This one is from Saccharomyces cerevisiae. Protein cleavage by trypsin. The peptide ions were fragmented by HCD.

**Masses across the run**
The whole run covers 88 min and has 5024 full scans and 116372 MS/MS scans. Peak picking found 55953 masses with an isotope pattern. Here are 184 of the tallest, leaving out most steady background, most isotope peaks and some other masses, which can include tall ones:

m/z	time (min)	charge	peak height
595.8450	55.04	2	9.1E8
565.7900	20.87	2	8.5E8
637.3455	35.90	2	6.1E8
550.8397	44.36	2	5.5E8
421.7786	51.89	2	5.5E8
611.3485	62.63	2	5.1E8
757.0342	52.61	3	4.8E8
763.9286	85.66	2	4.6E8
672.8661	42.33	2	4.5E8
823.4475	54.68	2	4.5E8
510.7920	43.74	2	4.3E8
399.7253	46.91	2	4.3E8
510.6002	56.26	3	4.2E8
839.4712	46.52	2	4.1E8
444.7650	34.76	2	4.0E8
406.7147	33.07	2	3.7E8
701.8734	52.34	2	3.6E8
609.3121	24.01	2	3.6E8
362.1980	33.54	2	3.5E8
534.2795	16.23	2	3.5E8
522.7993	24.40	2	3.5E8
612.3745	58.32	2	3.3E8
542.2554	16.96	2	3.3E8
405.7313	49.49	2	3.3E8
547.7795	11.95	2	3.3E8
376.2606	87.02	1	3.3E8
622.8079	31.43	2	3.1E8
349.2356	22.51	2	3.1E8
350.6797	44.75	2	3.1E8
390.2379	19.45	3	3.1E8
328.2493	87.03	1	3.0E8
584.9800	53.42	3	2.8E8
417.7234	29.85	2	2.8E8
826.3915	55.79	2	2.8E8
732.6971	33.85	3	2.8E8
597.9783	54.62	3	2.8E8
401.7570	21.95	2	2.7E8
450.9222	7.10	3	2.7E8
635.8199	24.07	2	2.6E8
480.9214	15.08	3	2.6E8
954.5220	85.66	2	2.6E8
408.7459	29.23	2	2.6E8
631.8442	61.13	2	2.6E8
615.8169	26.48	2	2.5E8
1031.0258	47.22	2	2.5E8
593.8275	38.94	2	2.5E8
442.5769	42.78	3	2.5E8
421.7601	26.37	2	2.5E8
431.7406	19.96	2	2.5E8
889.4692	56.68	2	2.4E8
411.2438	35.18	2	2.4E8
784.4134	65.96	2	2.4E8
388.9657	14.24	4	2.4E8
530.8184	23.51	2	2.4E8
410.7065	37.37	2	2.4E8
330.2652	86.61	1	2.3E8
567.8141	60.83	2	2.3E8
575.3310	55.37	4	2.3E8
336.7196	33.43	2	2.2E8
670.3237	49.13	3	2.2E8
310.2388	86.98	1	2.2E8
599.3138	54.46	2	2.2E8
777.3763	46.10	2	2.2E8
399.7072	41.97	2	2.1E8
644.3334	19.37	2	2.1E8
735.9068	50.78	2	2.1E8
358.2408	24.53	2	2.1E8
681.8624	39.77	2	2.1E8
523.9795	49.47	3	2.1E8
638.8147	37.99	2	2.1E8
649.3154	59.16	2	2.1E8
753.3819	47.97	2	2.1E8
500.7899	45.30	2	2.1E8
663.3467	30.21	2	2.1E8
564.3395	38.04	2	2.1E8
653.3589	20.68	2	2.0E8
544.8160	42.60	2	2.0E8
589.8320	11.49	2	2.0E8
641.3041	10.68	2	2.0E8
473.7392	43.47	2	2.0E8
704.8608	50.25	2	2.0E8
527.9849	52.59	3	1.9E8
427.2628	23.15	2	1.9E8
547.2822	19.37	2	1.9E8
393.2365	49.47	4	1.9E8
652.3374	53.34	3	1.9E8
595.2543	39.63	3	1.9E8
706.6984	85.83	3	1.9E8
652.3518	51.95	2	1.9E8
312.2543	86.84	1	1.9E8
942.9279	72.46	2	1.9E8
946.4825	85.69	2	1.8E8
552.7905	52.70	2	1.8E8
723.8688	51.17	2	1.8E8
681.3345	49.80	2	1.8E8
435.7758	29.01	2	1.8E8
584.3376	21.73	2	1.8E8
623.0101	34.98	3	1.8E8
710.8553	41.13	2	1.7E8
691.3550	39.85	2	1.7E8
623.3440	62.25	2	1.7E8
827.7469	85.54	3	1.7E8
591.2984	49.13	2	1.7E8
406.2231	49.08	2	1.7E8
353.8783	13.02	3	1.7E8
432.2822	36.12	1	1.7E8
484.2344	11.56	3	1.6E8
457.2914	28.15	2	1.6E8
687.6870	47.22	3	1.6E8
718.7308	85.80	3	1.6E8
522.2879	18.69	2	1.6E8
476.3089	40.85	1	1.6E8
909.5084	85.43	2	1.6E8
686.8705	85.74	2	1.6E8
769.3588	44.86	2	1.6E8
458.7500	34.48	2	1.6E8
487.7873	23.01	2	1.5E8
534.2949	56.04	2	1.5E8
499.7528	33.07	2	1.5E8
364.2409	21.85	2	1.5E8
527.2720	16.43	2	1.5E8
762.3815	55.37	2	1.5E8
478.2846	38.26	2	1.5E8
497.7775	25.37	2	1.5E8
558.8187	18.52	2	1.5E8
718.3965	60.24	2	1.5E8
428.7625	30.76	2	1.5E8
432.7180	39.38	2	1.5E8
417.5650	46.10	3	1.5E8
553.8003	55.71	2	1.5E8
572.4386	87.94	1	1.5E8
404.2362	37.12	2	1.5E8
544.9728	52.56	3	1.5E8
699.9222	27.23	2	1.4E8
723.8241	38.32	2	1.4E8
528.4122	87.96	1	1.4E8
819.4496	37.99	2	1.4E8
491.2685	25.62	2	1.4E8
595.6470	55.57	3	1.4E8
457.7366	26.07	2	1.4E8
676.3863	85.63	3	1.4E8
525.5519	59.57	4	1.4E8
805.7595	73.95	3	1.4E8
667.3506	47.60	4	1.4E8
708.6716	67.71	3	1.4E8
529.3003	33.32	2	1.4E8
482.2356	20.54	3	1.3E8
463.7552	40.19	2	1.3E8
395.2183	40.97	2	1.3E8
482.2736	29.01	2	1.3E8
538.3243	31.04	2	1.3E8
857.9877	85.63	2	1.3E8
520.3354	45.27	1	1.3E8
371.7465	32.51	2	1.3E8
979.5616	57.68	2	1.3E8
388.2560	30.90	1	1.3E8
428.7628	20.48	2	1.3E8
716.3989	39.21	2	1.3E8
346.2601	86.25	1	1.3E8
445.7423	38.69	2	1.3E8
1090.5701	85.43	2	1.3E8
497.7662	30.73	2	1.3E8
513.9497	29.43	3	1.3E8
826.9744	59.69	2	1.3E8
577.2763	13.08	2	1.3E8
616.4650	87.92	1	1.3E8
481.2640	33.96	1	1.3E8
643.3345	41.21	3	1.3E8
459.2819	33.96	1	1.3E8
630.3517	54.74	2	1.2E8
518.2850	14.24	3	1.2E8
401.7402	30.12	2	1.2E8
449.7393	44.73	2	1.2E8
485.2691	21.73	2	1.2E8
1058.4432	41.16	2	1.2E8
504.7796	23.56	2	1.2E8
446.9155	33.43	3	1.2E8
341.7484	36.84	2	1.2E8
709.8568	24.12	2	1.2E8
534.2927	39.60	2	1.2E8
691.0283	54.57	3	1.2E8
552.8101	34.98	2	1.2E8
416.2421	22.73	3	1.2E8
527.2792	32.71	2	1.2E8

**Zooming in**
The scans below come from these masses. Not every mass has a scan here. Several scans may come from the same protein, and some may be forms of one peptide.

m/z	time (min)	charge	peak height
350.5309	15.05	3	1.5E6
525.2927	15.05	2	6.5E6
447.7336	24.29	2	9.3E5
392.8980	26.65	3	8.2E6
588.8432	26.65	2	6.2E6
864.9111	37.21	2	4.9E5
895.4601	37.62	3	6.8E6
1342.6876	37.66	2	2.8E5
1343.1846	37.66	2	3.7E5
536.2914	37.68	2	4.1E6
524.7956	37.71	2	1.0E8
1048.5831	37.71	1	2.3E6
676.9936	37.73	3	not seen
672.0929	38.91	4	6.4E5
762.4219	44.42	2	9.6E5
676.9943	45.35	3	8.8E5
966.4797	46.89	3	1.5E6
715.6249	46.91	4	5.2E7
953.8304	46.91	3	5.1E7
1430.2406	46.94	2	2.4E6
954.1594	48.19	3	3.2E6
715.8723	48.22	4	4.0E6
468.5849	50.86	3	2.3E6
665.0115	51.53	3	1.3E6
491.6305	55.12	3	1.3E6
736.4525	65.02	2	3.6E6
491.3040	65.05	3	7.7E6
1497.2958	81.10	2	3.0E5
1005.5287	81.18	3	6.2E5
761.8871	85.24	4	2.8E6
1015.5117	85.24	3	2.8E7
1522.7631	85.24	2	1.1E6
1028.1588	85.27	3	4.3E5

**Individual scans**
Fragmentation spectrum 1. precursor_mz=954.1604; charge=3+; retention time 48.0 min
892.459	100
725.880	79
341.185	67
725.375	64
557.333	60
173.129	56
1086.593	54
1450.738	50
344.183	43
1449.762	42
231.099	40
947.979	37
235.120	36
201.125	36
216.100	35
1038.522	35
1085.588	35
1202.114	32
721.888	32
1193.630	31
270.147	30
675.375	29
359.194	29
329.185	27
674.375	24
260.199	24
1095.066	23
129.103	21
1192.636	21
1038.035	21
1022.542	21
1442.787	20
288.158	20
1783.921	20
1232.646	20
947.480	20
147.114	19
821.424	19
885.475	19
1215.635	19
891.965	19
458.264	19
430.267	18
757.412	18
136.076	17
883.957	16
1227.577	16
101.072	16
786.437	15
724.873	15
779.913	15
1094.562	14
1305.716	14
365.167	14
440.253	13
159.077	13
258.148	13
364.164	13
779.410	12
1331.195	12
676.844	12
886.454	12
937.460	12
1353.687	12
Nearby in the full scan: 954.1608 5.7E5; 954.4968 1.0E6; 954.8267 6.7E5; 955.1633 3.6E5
Matched peaks: 147.114: y1, 260.199: y2, 557.333: y5, 757.412: y7, 885.475: y8, 1022.542: y9, 1192.636: y11, 1305.716: y12, 1442.787: y13, 721.888: y13(2+), 779.410: y14(2+), 1783.921: y16, 892.459: y16(2+), 1094.562: y19(2+), 1202.114: y21(2+), 201.125: b2, 288.158: b3, 359.194: b4, 458.264: b5, 786.437: b8, 129.103: y1-H2O, 947.480: y17-H2O(2+), 947.979: y17-NH3(2+), 270.147: b3-H2O, 341.185: b4-H2O, 440.253: b5-H2O, 173.129: a2, 430.267: a5, 159.077: internal-SA, 216.100: internal-SQ, 258.148: internal-SAV, 329.185: internal-SQL, 101.072: Imm-Q, 136.076: Imm-Y, 779.913: y14(2+) isotope, 1095.066: y19(2+) isotope, 1193.630: y11 isotope
Top candidate: SLSAVSQLYQPEN[Deamidated]HLGLHQAEPAEIK
Assignment confidence: high
From: Rotenone-insensitive NADH-ubiquinone oxidoreductase, mitochondrial (NDI1, P32340)

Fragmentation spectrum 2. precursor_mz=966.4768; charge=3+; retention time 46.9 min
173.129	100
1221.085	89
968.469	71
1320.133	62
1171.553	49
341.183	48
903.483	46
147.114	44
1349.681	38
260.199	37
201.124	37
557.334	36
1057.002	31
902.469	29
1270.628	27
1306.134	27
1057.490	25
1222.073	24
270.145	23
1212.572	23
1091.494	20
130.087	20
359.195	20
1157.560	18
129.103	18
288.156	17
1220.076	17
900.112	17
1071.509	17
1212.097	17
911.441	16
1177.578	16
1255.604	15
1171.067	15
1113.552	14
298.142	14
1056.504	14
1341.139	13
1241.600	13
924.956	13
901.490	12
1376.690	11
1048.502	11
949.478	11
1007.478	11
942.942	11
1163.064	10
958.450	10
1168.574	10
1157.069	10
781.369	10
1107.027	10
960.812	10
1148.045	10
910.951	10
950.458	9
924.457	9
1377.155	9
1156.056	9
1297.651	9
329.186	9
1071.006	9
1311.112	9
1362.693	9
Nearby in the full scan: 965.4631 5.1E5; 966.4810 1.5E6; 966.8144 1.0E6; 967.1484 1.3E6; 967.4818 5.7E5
Matched peaks: 147.114: y1, 260.199: y2, 557.334: y5, 910.951: y16(2+), 1056.504: y18(2+), 201.124: b2, 288.156: b3, 359.195: b4, 1071.006: b19(2+), 1171.067: b21(2+), 129.103: y1-H2O, 130.087: y1-NH3, 1168.574: y20-NH3(2+), 270.145: b3-H2O, 341.183: b4-H2O, 1311.112: b24-NH3(2+), 173.129: a2, 960.812: prec-NH3(3+), 298.142: internal-AEP, 329.186: internal-SQL, 1057.002: y18(2+) isotope, 1071.509: b19(2+) isotope
Top candidate: SLSAVSQLYQPENHLGLHQAEPAEIK with a calcium ion in place of two protons (+37.947 Da) (unlocalised)
Assignment confidence: low
From: Rotenone-insensitive NADH-ubiquinone oxidoreductase, mitochondrial (NDI1, P32340), if the peptide is right

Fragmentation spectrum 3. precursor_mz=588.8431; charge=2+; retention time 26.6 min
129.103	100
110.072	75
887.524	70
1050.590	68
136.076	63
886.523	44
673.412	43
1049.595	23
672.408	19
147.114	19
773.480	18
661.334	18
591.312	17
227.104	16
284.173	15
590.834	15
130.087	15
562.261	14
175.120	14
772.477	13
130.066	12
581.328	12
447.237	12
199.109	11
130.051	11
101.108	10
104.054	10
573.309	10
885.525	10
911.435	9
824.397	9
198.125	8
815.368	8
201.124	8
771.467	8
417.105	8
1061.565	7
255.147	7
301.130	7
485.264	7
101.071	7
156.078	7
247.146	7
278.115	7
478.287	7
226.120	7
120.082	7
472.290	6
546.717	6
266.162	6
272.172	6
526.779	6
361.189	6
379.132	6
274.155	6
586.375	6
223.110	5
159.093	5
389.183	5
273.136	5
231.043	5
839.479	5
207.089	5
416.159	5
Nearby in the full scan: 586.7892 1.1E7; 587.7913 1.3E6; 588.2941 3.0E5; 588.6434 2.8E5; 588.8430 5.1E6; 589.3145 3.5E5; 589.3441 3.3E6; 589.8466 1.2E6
Matched peaks: 175.120: y1, 272.172: y2, 472.290: y4, 672.408: y6, 771.467: y7, 885.525: y8, 255.147: y2-NH3, 274.155: b2-H2O, 389.183: b3-NH3, 101.108: a1, 136.076: Imm-Y
Top candidate: KYNVSIISPR
Assignment confidence: high
From: Rotenone-insensitive NADH-ubiquinone oxidoreductase, mitochondrial (NDI1, P32340)

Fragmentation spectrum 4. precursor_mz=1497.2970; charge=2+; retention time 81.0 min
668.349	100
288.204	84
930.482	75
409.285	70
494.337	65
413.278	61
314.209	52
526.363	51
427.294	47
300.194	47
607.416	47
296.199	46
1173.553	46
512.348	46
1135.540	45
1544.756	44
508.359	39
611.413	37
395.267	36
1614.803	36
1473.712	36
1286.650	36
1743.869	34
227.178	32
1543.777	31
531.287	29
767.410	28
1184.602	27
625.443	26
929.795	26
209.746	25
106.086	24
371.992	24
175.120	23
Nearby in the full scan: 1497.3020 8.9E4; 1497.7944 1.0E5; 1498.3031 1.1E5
Matched peaks: 175.120: y1, 288.204: y2, 531.287: y4, 668.349: y5, 767.410: y6, 930.482: y7, 1173.553: y9, 1286.650: y10, 1543.777: y13, 1614.803: y14, 1743.869: y15, 1184.602: y23(2+), 227.178: b2, 314.209: b3, 427.294: b4, 526.363: b5, 625.443: b6, 296.199: b3-H2O, 409.285: b4-H2O, 508.359: b5-H2O, 607.416: b6-H2O, 300.194: internal-SIV, 413.278: internal-LSIV
Top candidate: LLSIVVVGGGPTGVEAAGELQDYVHQDLR picked at isotope +1
Assignment confidence: high
From: Rotenone-insensitive NADH-ubiquinone oxidoreductase, mitochondrial (NDI1, P32340)

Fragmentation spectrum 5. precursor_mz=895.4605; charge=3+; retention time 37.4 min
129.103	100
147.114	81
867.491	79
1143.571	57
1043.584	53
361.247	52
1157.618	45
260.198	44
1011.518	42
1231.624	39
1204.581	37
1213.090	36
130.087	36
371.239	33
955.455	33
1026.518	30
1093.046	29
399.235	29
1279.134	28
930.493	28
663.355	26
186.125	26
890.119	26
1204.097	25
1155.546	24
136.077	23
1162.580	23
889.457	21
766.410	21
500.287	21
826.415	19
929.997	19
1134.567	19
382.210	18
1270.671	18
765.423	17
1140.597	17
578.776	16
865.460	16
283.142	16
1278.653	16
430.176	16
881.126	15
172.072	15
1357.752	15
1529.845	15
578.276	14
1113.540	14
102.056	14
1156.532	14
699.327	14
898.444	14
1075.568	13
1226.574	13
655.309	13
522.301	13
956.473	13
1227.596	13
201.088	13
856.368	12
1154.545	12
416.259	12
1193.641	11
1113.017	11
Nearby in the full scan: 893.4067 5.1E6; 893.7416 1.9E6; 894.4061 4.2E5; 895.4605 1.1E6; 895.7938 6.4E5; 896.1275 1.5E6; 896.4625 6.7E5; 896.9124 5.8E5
Matched peaks: 147.114: y1, 260.198: y2, 361.247: y3, 416.259: y7(2+), 1043.584: y9, 522.301: y9(2+), 1157.618: y10, 1357.752: y12, 1529.845: y14, 765.423: y14(2+), 865.460: y16(2+), 929.997: y17(2+), 1011.518: y18(2+), 1093.046: y19(2+), 1143.571: y20(2+), 1278.653: y23(2+), 186.125: b2, 399.235: b4, 500.287: b5, 663.355: b6, 826.415: b7, 955.455: b8, 1155.546: b10, 578.276: b10(2+), 1226.574: b11, 1113.017: b20(2+), 1162.580: b21(2+), 1213.090: b22(2+), 129.103: y1-H2O, 130.087: y1-NH3, 1140.597: y10-NH3, 1134.567: y20-H2O(2+), 283.142: b3-NH3, 382.210: b4-NH3, 655.309: b12-H2O(2+), 699.327: b13-NH3(2+), 1204.097: b22-H2O(2+), 1204.581: b22-NH3(2+), 889.457: prec-H2O(3+), 172.072: internal-GN, 201.088: internal-EA, 102.056: Imm-E, 136.077: Imm-Y, 578.776: b10(2+) isotope, 930.493: y17(2+) isotope
Top candidate: KGNVTYYEAEATSINPDRNTVTIK
Assignment confidence: high
From: Rotenone-insensitive NADH-ubiquinone oxidoreductase, mitochondrial (NDI1, P32340)

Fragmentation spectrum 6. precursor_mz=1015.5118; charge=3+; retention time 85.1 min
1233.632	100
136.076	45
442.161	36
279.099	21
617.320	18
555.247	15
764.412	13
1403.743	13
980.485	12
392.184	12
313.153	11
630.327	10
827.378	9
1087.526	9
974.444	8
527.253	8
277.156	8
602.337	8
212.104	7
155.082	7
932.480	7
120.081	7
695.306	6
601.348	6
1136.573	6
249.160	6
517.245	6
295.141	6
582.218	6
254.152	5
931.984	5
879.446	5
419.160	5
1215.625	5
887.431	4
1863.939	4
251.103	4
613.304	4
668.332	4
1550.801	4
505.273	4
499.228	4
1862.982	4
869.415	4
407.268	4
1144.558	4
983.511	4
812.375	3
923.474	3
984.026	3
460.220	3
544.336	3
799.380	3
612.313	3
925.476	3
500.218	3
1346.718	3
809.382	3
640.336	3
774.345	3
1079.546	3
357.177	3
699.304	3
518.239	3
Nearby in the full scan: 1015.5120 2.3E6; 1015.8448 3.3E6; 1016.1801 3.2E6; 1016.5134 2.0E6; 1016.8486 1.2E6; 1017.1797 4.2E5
Matched peaks: 407.268: y3, 601.348: y5, 764.412: y6, 879.446: y7, 980.485: y8, 1079.546: y9, 1136.573: y10, 1233.632: y11, 617.320: y11(2+), 1346.718: y12, 1403.743: y13, 1550.801: y14, 931.984: y17(2+), 279.099: b2, 442.161: b3, 555.247: b4, 668.332: b5, 925.476: b8, 1215.625: y11-H2O, 923.474: y17-NH3(2+), 251.103: a2, 527.253: a4, 640.336: a5, 155.082: internal-PG, 212.104: internal-PN, 249.160: internal-YL-CO, 254.152: internal-PGV, 277.156: internal-YL, 295.141: internal-PNT-H2O, 313.153: internal-PNT, 357.177: internal-VGAE, 392.184: internal-DYL, 460.220: internal-PNTF, 517.245: internal-PNTFG, 630.327: internal-PNTFGI, 120.081: Imm-F, 136.076: Imm-Y, 932.480: y17(2+) isotope
Top candidate: YDYLISAVGAEPNTFGIPGVTDYGHFLK
Assignment confidence: high
From: Rotenone-insensitive NADH-ubiquinone oxidoreductase, mitochondrial (NDI1, P32340)

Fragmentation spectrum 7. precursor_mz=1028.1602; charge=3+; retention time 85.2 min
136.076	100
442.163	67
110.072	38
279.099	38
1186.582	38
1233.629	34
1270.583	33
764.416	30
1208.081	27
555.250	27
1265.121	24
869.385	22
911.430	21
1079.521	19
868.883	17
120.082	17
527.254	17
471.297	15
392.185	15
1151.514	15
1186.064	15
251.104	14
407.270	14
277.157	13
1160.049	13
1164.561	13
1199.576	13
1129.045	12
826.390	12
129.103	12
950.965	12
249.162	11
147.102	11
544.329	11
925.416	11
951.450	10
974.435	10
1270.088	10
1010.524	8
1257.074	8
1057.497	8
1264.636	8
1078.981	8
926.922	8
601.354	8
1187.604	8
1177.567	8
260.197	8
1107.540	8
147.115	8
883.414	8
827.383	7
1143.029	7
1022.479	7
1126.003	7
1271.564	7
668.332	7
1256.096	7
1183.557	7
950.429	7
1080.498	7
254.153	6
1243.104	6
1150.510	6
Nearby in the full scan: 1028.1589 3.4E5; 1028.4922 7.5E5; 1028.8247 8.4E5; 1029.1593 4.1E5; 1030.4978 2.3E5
Against scan 6, the neutral mass is about 37.95 Da heavier. The peaks in common include scan 6's b2, b3, b4, b5, y3, y5, y6 and y11.
Matched peaks: 147.115: y1, 260.197: y2, 407.270: y3, 544.329: y4, 601.354: y5, 764.416: y6, 1233.629: y11, 1079.521: y20(2+), 1129.045: y21(2+), 1164.561: y22(2+), 1208.081: y23(2+), 1264.636: y24(2+), 279.099: b2, 442.163: b3, 555.250: b4, 668.332: b5, 826.390: b7, 129.103: y1-H2O, 1199.576: y23-NH3(2+), 1256.096: y24-NH3(2+), 251.104: a2, 527.254: a4, 1022.479: prec-NH3(3+), 249.162: internal-YL-CO, 254.153: internal-PGV, 277.157: internal-YL, 392.185: internal-DYL, 110.072: Imm-H, 120.082: Imm-F, 136.076: Imm-Y
Top candidate: YDYLISAVGAEPNTFGIPGVTDYGHFLK + a potassium ion in place of a proton (+37.956 Da) (site open)
Assignment confidence: fairly high
From: Rotenone-insensitive NADH-ubiquinone oxidoreductase, mitochondrial (NDI1, P32340)

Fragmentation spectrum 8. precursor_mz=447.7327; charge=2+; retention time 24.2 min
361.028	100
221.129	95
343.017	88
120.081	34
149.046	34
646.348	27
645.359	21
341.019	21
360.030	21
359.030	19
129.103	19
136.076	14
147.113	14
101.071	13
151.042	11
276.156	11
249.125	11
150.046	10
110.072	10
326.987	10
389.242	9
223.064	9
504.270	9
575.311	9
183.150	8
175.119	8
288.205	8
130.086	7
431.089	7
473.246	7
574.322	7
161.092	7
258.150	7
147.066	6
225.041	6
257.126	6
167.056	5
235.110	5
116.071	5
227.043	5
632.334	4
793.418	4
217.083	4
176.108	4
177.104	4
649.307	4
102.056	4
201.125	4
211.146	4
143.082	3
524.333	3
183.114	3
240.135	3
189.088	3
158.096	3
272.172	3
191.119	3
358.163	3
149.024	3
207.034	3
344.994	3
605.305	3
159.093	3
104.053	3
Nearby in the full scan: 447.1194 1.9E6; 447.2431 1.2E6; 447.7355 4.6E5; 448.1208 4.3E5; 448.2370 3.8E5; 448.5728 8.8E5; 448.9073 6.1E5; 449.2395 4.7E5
Matched peaks: 147.113: y1, 276.156: y2, 389.242: y3, 504.270: y4, 575.311: y5, 646.348: y6, 793.418: y7, 249.125: b2, 129.103: y1-H2O, 130.086: y1-NH3, 258.150: y2-H2O, 221.129: a2, 358.163: internal-N[Deamidated]LE, 102.056: Imm-E, 120.081: Imm-F
Top candidate: TFAAN[Deamidated]LEK
Assignment confidence: high
From: Rotenone-insensitive NADH-ubiquinone oxidoreductase, mitochondrial (NDI1, P32340)

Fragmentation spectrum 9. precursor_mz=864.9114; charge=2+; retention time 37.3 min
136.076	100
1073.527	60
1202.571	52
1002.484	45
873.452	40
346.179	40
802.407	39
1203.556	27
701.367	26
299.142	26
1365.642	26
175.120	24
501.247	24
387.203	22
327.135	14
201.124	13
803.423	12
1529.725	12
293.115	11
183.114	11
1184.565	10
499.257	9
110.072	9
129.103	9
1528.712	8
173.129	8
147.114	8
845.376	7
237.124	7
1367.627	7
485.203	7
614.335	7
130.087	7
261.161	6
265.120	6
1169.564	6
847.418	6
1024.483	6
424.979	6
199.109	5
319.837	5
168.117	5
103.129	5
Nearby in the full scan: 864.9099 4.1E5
Matched peaks: 175.120: y1, 387.203: y3, 501.247: y4, 614.335: y5, 701.367: y6, 802.407: y7, 873.452: y8, 1002.484: y9, 1073.527: y10, 1202.571: y11, 1365.642: y12, 1528.712: y13, 201.124: b2, 1184.565: y11-H2O, 183.114: b2-H2O, 346.179: b3-H2O, 173.129: a2, 237.124: internal-TY-CO, 265.120: internal-TY, 293.115: internal-YE, 299.142: internal-YY-CO, 327.135: internal-YY, 136.076: Imm-Y, 1529.725: y13 isotope
Top candidate: VTYYEAEATSINPDR
Assignment confidence: high
From: Rotenone-insensitive NADH-ubiquinone oxidoreductase, mitochondrial (NDI1, P32340)

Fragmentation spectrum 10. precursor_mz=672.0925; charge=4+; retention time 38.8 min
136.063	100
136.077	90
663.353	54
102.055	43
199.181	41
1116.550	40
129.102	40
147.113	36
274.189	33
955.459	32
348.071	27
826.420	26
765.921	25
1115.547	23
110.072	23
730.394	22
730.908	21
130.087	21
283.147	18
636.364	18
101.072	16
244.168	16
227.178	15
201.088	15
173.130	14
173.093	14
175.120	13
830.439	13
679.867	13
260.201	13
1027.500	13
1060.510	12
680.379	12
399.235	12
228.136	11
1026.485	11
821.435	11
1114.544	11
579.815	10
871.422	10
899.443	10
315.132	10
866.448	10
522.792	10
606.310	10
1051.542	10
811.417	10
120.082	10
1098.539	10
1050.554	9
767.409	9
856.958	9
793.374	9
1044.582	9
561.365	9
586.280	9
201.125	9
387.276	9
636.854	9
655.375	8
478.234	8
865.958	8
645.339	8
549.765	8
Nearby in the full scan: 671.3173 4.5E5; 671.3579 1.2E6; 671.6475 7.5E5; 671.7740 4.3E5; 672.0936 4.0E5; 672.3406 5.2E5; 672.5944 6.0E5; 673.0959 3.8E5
Against scan 5, the neutral mass is about 0.98 Da heavier. Recurring here: scan 5's b4, b6, b7, b8, y1 and y2. Moved by the same mass, divided by the ion's charge: that scan's y9 to 1044.582, y9(2+) to 522.792, y14(2+) to 765.921, y16(2+) to 865.958.
Matched peaks: 147.113: y1, 260.201: y2, 561.365: y5, 1044.582: y9, 522.792: y9(2+), 579.815: y10(2+), 636.364: y11(2+), 679.867: y12(2+), 730.394: y13(2+), 765.921: y14(2+), 830.439: y15(2+), 865.958: y16(2+), 399.235: b4, 663.353: b6, 826.420: b7, 955.459: b8, 478.234: b8(2+), 1026.485: b9, 129.102: y1-H2O, 130.087: y1-NH3, 821.435: y15-H2O(2+), 856.958: y16-H2O(2+), 283.147: b3-NH3, 645.339: b6-H2O, 102.055: Imm-E, 136.077: Imm-Y
Top candidate: KGNVTYYEAEATSINPDRN[Deamidated]TVTIK
Assignment confidence: fairly high
From: Rotenone-insensitive NADH-ubiquinone oxidoreductase, mitochondrial (NDI1, P32340)

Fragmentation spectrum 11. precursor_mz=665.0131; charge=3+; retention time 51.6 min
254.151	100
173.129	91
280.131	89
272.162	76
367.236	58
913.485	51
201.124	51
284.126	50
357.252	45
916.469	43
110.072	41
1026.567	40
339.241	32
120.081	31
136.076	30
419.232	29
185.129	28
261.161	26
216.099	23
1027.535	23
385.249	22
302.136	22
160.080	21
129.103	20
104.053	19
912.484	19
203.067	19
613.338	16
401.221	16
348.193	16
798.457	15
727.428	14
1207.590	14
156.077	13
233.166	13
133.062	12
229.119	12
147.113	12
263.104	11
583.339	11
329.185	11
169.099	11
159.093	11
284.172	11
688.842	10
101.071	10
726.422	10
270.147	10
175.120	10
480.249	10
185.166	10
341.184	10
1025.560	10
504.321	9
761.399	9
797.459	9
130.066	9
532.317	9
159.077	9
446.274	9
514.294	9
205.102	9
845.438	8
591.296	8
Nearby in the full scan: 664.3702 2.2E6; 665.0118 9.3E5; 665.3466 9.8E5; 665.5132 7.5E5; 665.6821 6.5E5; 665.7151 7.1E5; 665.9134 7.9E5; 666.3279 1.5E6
Matched peaks: 156.077: y1, 916.469: y8, 1207.590: y10, 201.124: b2, 270.147: b3-H2O, 341.184: b4-H2O, 173.129: a2, 254.151: internal-LSA-H2O, 272.162: internal-LSA, 101.071: Imm-Q, 110.072: Imm-H, 136.076: Imm-Y
Top candidate: SLSAVSQLYQPENHLGLH
Assignment confidence: low
From: Rotenone-insensitive NADH-ubiquinone oxidoreductase, mitochondrial (NDI1, P32340), if the peptide is right

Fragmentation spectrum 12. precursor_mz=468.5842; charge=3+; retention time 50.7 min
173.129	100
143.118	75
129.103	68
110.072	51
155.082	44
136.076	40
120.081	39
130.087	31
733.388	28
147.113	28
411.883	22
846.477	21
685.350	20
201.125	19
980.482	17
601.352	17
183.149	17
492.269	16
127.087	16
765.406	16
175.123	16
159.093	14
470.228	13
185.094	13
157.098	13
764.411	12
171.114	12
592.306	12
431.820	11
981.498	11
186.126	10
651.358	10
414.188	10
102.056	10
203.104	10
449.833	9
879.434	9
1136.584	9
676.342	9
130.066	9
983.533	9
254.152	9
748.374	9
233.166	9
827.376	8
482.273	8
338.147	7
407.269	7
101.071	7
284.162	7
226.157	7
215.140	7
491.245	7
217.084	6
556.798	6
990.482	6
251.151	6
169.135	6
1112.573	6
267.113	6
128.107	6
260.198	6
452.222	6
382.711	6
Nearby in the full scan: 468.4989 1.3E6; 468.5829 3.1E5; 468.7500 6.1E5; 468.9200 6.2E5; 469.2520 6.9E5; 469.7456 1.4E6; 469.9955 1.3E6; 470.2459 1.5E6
Relative to scan 6, the neutral mass is about 1640.78 Da lighter. Shared peaks include scan 6's y3, y5, y6, y7, y8 and y10.
Matched peaks: 147.113: y1, 260.198: y2, 407.269: y3, 601.352: y5, 764.411: y6, 382.711: y6(2+), 879.434: y7, 980.482: y8, 1136.584: y10, 411.883: y11(3+), 171.114: b2, 129.103: y1-H2O, 130.087: y1-NH3, 143.118: a2, 254.152: internal-PGV, 470.228: internal-PGVTD, 110.072: Imm-H, 120.081: Imm-F, 136.076: Imm-Y
Top candidate: GIPGVTDYGHFLK
Assignment confidence: high
From: Rotenone-insensitive NADH-ubiquinone oxidoreductase, mitochondrial (NDI1, P32340)

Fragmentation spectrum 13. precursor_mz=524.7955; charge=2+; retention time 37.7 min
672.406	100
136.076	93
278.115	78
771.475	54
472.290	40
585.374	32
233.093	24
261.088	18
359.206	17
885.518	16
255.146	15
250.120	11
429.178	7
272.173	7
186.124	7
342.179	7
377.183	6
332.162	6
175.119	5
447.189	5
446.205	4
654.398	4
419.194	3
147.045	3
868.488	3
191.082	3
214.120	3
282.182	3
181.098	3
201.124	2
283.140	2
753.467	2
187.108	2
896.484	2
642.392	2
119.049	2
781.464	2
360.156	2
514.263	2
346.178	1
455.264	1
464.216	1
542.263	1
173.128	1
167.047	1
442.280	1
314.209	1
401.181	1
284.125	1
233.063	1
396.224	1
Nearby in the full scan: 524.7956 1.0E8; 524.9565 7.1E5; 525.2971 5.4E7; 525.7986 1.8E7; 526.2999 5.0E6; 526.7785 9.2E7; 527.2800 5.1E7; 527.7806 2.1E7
Compared with scan 3, the neutral mass is about 128.10 Da lighter. The peaks in common include scan 3's y1, y2, y4, y6, y7 and y8.
Matched peaks: 175.119: y1, 272.173: y2, 359.206: y3, 472.290: y4, 585.374: y5, 672.406: y6, 771.475: y7, 885.518: y8, 278.115: b2, 377.183: b3, 464.216: b4, 255.146: y2-NH3, 342.179: y3-NH3, 455.264: y4-NH3, 654.398: y6-H2O, 753.467: y7-H2O, 868.488: y8-NH3, 261.088: b2-NH3, 360.156: b3-NH3, 446.205: b4-H2O, 447.189: b4-NH3, 250.120: a2, 173.128: internal-SI-CO, 186.124: internal-NV-CO, 187.108: internal-VS, 201.124: internal-SI, 214.120: internal-NV, 314.209: internal-SII, 136.076: Imm-Y
Top candidate: YNVSIISPR
Assignment confidence: high
From: Rotenone-insensitive NADH-ubiquinone oxidoreductase, mitochondrial (NDI1, P32340)

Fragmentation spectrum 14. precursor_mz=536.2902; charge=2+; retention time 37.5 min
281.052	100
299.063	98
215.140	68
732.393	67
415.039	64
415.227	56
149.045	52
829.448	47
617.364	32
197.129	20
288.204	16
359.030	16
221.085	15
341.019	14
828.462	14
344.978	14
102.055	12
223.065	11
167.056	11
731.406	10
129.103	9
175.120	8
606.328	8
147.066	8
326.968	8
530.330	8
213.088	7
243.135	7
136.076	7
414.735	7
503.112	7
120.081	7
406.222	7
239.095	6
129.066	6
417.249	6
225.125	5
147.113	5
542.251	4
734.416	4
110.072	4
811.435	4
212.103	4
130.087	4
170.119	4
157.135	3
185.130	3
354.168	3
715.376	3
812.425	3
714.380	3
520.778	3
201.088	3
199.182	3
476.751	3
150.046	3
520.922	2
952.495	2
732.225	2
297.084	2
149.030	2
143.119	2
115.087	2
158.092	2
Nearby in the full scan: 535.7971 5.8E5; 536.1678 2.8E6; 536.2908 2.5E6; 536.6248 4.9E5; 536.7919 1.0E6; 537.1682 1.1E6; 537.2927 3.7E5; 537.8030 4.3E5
Matched peaks: 175.120: y1, 288.204: y2, 417.249: y3, 530.330: y4, 617.364: y5, 732.393: y6, 829.448: y7, 415.227: y7(2+), 243.135: b2, 542.251: b5, 158.092: y1-NH3, 714.380: y6-H2O, 811.435: y7-H2O, 812.425: y7-NH3, 406.222: y7-H2O(2+), 225.125: b2-H2O, 102.055: a1, 215.140: a2
Top candidate: EIPN[Deamidated]SLEIR
Assignment confidence: high
From: Rotenone-insensitive NADH-ubiquinone oxidoreductase, mitochondrial (NDI1, P32340)

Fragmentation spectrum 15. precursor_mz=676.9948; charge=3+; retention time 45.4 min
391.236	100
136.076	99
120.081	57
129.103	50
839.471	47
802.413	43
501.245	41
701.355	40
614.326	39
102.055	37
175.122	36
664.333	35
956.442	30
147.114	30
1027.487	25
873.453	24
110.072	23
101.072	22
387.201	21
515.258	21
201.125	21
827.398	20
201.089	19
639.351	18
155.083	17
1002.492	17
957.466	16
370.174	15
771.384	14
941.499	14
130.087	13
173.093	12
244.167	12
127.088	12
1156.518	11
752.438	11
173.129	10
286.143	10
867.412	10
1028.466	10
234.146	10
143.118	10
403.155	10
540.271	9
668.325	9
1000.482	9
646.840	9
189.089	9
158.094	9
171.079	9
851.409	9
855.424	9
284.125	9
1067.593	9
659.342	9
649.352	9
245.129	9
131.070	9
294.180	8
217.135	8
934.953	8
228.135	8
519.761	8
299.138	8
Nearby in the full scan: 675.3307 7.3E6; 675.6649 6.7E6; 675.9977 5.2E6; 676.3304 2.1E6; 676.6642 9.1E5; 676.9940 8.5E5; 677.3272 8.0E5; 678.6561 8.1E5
Compared with scan 9, the neutral mass is about 300.15 Da heavier. Shared peaks include scan 9's y1, y3, y4, y5, y6, y7, y8 and y9.
Matched peaks: 175.122: y1, 387.201: y3, 501.245: y4, 614.326: y5, 701.355: y6, 802.413: y7, 873.453: y8, 1002.492: y9, 664.333: b6, 827.398: b7, 956.442: b8, 1027.487: b9, 1156.518: b10, 158.094: y1-NH3, 370.174: y3-NH3, 855.424: y8-H2O, 284.125: b3-NH3, 102.055: Imm-E, 136.076: Imm-Y
Top candidate: KGN[Deamidated]VTYYEAEATSINPDR
Assignment confidence: fairly high
From: Rotenone-insensitive NADH-ubiquinone oxidoreductase, mitochondrial (NDI1, P32340)

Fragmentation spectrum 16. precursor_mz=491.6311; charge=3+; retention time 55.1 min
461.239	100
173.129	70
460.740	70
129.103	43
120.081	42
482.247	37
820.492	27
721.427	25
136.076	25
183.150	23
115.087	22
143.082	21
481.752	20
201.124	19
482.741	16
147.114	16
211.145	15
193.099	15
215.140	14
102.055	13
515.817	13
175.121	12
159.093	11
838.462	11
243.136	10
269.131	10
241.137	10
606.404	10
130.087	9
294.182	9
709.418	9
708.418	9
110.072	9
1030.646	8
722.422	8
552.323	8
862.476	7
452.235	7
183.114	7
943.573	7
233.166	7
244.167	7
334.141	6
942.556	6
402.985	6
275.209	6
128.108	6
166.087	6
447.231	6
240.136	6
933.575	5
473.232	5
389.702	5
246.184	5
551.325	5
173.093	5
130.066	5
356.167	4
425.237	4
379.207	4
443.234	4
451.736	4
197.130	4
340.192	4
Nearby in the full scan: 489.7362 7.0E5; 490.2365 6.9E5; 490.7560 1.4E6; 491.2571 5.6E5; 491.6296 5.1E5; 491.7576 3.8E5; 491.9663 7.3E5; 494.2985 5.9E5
Matched peaks: 147.114: y1, 275.209: y2, 606.404: y5, 721.427: y6, 820.492: y7, 933.575: y8, 1030.646: y9, 515.817: y9(2+), 201.124: b2, 129.103: y1-H2O, 130.087: y1-NH3, 183.114: b2-H2O, 425.237: b4-H2O, 173.129: a2, 334.141: internal-N[Deamidated]FA, 102.055: Imm-E, 120.081: Imm-F
Top candidate: SIIEPIVN[Deamidated]FALKK
Assignment confidence: high
From: Rotenone-insensitive NADH-ubiquinone oxidoreductase, mitochondrial (NDI1, P32340)

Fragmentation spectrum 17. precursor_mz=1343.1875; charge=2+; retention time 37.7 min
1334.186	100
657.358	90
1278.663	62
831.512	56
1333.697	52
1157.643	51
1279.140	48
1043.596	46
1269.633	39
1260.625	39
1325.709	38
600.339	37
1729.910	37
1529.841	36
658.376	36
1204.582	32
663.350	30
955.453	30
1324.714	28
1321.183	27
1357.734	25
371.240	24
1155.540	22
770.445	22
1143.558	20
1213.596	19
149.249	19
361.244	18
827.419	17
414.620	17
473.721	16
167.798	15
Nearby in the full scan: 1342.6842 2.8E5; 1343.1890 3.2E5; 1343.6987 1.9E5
Matched peaks: 361.244: y3, 831.512: y7, 1043.596: y9, 1157.643: y10, 1357.734: y12, 1529.841: y14, 1729.910: y16, 1143.558: y20(2+), 1278.663: y23(2+), 663.350: b6, 955.453: b8, 1155.540: b10, 1269.633: b23(2+), 658.376: y6-NH3, 1204.582: b22-NH3(2+), 1260.625: b23-H2O(2+), 1333.697: prec-H2O(2+), 1334.186: prec-NH3(2+)
Top candidate: KGNVTYYEAEATSINPDRNTVTIK picked at isotope +1
Assignment confidence: fairly high
From: Rotenone-insensitive NADH-ubiquinone oxidoreductase, mitochondrial (NDI1, P32340)

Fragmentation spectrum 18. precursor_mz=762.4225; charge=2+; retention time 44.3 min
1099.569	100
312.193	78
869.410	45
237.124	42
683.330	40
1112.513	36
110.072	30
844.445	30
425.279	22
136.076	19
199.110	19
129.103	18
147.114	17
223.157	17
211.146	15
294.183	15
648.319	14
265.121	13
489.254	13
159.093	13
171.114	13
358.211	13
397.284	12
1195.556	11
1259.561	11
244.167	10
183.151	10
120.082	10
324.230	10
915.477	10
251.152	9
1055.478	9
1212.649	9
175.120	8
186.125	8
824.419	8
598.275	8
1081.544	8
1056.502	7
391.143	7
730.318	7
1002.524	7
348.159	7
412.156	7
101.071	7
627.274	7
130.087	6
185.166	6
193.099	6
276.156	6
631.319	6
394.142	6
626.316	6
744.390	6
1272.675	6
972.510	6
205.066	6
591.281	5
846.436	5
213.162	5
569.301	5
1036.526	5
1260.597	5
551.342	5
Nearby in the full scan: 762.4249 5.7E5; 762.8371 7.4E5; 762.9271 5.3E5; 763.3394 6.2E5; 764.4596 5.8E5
Matched peaks: 147.114: y1, 276.156: y2, 648.319: y6, 844.445: y8, 915.477: y9, 1002.524: y10, 1099.569: y11, 1212.649: y12, 199.110: b2, 312.193: b3, 425.279: b4, 129.103: y1-H2O, 130.087: y1-NH3, 1081.544: y11-H2O, 294.183: b3-H2O, 171.114: a2, 397.284: a4, 324.230: internal-PLL
Top candidate: TPLLPSAPVGTVDEK
Assignment confidence: high
From: Rotenone-insensitive NADH-ubiquinone oxidoreductase, mitochondrial (NDI1, P32340)

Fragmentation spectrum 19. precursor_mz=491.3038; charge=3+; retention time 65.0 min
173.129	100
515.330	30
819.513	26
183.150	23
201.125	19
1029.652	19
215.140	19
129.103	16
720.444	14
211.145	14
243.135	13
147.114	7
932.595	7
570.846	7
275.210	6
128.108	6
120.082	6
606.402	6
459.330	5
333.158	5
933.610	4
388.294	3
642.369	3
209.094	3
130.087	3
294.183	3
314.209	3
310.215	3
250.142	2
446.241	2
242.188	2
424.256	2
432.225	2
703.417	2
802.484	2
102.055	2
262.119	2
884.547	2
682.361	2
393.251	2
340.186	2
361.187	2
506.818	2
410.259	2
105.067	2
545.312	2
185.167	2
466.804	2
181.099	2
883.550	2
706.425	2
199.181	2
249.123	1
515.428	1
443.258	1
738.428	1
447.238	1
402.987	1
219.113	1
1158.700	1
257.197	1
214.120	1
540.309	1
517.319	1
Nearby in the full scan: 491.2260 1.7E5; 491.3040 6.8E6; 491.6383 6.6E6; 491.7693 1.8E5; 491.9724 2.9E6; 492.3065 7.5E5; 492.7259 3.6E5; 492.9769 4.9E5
Compared with scan 16, the neutral mass is about 0.98 Da lighter. Recurring here: scan 16's b2, y1, y2 and y5. Moved by the same mass, divided by the ion's charge: that scan's y6 to 720.444, y7 to 819.513, y8 to 932.595, y9 to 1029.652, y9(2+) to 515.330.
Matched peaks: 147.114: y1, 275.210: y2, 388.294: y3, 459.330: y4, 606.402: y5, 720.444: y6, 819.513: y7, 410.259: y7(2+), 932.595: y8, 466.804: y8(2+), 1029.652: y9, 515.330: y9(2+), 1158.700: y10, 201.125: b2, 314.209: b3, 540.309: b5, 129.103: y1-H2O, 130.087: y1-NH3, 257.197: y2-H2O, 703.417: y6-NH3, 802.484: y7-NH3, 506.818: y9-NH3(2+), 570.846: y10-H2O(2+), 173.129: a2, 183.150: internal-PI-CO, 211.145: internal-PI, 214.120: internal-VN, 215.140: internal-IE-CO, 219.113: internal-FA, 242.188: internal-LK, 243.135: internal-IE, 262.119: internal-NF, 310.215: internal-PIV, 333.158: internal-NFA, 340.186: internal-IEP, 361.187: internal-VNF, 424.256: internal-PIVN, 432.225: internal-VNFA, 446.241: internal-NFAL, 642.369: internal-PIVNFA, 102.055: Imm-E, 120.082: Imm-F
Top candidate: SIIEPIVNFALKK
Assignment confidence: high
From: Rotenone-insensitive NADH-ubiquinone oxidoreductase, mitochondrial (NDI1, P32340)

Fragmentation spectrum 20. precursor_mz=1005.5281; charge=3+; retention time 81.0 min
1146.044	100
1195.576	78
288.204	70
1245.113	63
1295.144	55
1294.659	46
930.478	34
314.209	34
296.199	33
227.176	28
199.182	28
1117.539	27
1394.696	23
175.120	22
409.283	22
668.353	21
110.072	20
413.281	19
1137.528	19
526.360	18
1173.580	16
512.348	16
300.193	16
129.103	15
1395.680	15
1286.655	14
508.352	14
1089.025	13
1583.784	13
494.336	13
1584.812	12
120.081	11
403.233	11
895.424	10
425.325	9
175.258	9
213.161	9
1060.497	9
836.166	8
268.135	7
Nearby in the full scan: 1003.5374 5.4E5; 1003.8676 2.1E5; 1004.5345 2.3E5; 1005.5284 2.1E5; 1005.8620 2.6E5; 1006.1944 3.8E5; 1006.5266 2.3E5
Matched peaks: 175.120: y1, 288.204: y2, 403.233: y3, 668.353: y5, 930.478: y7, 1173.580: y9, 1286.655: y10, 1060.497: y19(2+), 1089.025: y20(2+), 1117.539: y21(2+), 1146.044: y22(2+), 1195.576: y23(2+), 1245.113: y24(2+), 1294.659: y25(2+), 1394.696: y27(2+), 227.176: b2, 314.209: b3, 526.360: b5, 1137.528: y22-NH3(2+), 296.199: b3-H2O, 409.283: b4-H2O, 508.352: b5-H2O, 199.182: a2, 213.161: internal-IV, 300.193: internal-SIV, 413.281: internal-LSIV, 110.072: Imm-H
Top candidate: LLSIVVVGGGPTGVEAAGELQDYVHQDLR with a sodium ion in place of a proton (+21.982 Da) (unlocalised)
Assignment confidence: fairly high
From: Rotenone-insensitive NADH-ubiquinone oxidoreductase, mitochondrial (NDI1, P32340)

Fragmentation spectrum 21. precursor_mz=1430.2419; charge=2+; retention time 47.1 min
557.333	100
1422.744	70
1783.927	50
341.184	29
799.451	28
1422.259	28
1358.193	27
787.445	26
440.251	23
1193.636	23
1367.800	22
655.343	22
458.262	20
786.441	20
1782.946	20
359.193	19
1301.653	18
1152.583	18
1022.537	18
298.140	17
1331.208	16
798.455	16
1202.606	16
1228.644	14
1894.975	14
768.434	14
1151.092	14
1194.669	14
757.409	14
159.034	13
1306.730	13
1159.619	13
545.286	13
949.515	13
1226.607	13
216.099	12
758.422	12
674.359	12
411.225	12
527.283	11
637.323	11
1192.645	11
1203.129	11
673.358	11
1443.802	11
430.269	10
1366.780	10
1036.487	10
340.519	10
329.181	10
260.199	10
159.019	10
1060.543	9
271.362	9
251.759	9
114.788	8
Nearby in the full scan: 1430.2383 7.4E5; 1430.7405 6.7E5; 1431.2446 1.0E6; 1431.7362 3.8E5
Compared with scan 1, the neutral mass is about 0.99 Da lighter. The peaks in common include that scan's b4, b5, b8, y2, y5, y7, y9 and y11. Shifted by that mass: scan 1's y16 to 1782.946.
Matched peaks: 260.199: y2, 557.333: y5, 757.409: y7, 1022.537: y9, 1192.645: y11, 1782.946: y16, 359.193: b4, 458.262: b5, 545.286: b6, 673.358: b7, 786.441: b8, 949.515: b9, 341.184: b4-H2O, 440.251: b5-H2O, 527.283: b6-H2O, 655.343: b7-H2O, 768.434: b8-H2O, 1060.543: b10-NH3, 430.269: a5, 298.140: internal-AEP, 411.225: internal-PAEI
Top candidate: SLSAVSQLYQPENHLGLHQAEPAEIK
Assignment confidence: fairly high
From: Rotenone-insensitive NADH-ubiquinone oxidoreductase, mitochondrial (NDI1, P32340)

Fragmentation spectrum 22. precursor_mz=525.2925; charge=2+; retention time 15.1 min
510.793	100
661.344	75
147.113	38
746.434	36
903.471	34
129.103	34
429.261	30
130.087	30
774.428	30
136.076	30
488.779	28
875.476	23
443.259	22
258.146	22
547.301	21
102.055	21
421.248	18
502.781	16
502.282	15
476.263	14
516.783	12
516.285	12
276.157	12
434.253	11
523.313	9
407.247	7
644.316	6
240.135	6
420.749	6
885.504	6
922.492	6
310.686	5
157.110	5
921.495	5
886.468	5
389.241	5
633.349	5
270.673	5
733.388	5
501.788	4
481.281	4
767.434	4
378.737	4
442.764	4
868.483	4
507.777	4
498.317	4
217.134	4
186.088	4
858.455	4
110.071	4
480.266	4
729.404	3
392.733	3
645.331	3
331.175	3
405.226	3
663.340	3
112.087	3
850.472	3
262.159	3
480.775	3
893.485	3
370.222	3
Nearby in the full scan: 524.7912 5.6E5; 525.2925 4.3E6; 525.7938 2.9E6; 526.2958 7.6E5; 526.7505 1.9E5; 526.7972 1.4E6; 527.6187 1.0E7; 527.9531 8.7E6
Against scan 8, the neutral mass is about 155.12 Da heavier. The peaks in common include scan 8's y1, y2 and y3.
Matched peaks: 147.113: y1, 276.157: y2, 389.241: y3, 405.226: b3, 476.263: b4, 547.301: b5, 661.344: b6, 331.175: b6(2+), 774.428: b7, 903.471: b8, 129.103: y1-H2O, 130.087: y1-NH3, 258.146: y2-H2O, 644.316: b6-NH3, 633.349: a6, 746.434: a7, 875.476: a8, 516.285: prec-H2O(2+), 516.783: prec-NH3(2+), 186.088: internal-AN, 102.055: Imm-E, 112.087: Imm-R-NH3
Top candidate: RTFAANLEK
Assignment confidence: high
From: Rotenone-insensitive NADH-ubiquinone oxidoreductase, mitochondrial (NDI1, P32340)

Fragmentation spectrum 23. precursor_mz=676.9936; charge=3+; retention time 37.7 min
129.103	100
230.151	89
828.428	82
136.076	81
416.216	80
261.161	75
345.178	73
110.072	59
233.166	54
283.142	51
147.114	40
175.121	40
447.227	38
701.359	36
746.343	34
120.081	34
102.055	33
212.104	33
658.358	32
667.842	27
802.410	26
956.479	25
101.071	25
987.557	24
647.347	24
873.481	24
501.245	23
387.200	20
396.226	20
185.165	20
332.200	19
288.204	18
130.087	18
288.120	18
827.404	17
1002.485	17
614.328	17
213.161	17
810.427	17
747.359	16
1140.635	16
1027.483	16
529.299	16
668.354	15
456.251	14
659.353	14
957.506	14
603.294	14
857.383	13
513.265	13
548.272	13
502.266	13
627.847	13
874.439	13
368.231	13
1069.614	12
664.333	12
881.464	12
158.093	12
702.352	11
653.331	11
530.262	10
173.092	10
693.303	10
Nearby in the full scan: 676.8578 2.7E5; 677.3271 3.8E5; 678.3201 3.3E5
The same precursor as scan 15, but 8 min earlier. The peaks in common include that scan's b9, y1, y3, y4, y5, y6, y7 and y9.
Matched peaks: 175.121: y1, 387.200: y3, 501.245: y4, 614.328: y5, 701.359: y6, 802.410: y7, 1002.485: y9, 664.333: b6, 827.404: b7, 1027.483: b9, 158.093: y1-NH3, 283.142: b3-H2O, 416.216: internal-TSIN, 102.055: Imm-E, 136.076: Imm-Y
Top candidate: KGN[Deamidated]VTYYEAEATSINPDR
Assignment confidence: medium
From: Rotenone-insensitive NADH-ubiquinone oxidoreductase, mitochondrial (NDI1, P32340), if the peptide is right

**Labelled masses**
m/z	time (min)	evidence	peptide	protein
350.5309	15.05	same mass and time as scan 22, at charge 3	RTFAANLEK	NDI1
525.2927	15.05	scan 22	RTFAANLEK	NDI1
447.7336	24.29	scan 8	TFAAN[Deamidated]LEK	NDI1
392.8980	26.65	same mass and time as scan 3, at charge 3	KYNVSIISPR	NDI1
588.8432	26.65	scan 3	KYNVSIISPR	NDI1
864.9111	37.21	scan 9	VTYYEAEATSINPDR	NDI1
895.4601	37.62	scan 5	KGNVTYYEAEATSINPDRNTVTIK	NDI1
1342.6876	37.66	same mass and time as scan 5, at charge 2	KGNVTYYEAEATSINPDRNTVTIK	NDI1
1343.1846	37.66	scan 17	KGNVTYYEAEATSINPDRNTVTIK picked at isotope +1	NDI1
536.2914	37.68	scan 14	EIPN[Deamidated]SLEIR	NDI1
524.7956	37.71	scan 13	YNVSIISPR	NDI1
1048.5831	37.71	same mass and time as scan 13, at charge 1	YNVSIISPR	NDI1
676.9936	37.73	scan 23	KGN[Deamidated]VTYYEAEATSINPDR (uncertain)	NDI1, if the peptide is right
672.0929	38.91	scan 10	KGNVTYYEAEATSINPDRN[Deamidated]TVTIK	NDI1
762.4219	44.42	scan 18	TPLLPSAPVGTVDEK	NDI1
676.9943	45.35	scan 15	KGN[Deamidated]VTYYEAEATSINPDR	NDI1
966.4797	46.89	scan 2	SLSAVSQLYQPENHLGLHQAEPAEIK with a calcium ion in place of two protons (+37.947 Da); the site is not settled (only a guess)	NDI1, if the peptide is right
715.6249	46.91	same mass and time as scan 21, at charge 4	SLSAVSQLYQPENHLGLHQAEPAEIK	NDI1
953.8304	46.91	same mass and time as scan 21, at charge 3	SLSAVSQLYQPENHLGLHQAEPAEIK	NDI1
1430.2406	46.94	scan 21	SLSAVSQLYQPENHLGLHQAEPAEIK	NDI1
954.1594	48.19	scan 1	SLSAVSQLYQPEN[Deamidated]HLGLHQAEPAEIK	NDI1
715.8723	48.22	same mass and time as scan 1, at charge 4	SLSAVSQLYQPEN[Deamidated]HLGLHQAEPAEIK	NDI1
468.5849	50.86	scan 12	GIPGVTDYGHFLK	NDI1
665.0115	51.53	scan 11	SLSAVSQLYQPENHLGLH (uncertain)	NDI1, if the peptide is right
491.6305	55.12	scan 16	SIIEPIVN[Deamidated]FALKK	NDI1
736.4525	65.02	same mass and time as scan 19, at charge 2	SIIEPIVNFALKK	NDI1
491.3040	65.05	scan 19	SIIEPIVNFALKK	NDI1
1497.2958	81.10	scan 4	LLSIVVVGGGPTGVEAAGELQDYVHQDLR picked at isotope +1	NDI1
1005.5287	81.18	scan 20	LLSIVVVGGGPTGVEAAGELQDYVHQDLR and a sodium ion in place of a proton (+21.982 Da), position not fixed by the fragments	NDI1
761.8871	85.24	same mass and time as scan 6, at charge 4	YDYLISAVGAEPNTFGIPGVTDYGHFLK	NDI1
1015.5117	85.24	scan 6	YDYLISAVGAEPNTFGIPGVTDYGHFLK	NDI1
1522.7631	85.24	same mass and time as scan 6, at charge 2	YDYLISAVGAEPNTFGIPGVTDYGHFLK	NDI1
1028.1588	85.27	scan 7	YDYLISAVGAEPNTFGIPGVTDYGHFLK with a potassium ion in place of a proton (+37.956 Da) (unlocalised)	NDI1

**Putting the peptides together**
- Scans 1, 3, 4, 5, 6, 7, 8, 9, 10, 12, 13, 14, 15, 16, 17, 18, 19, 20, 21 and 22: 14 peptides of Rotenone-insensitive NADH-ubiquinone oxidoreductase, mitochondrial (NDI1, P32340). These scans cover residues 76-85, 91-214 and 228-256 of its 513 residues. Scans 2, 11 and 23 may belong here too.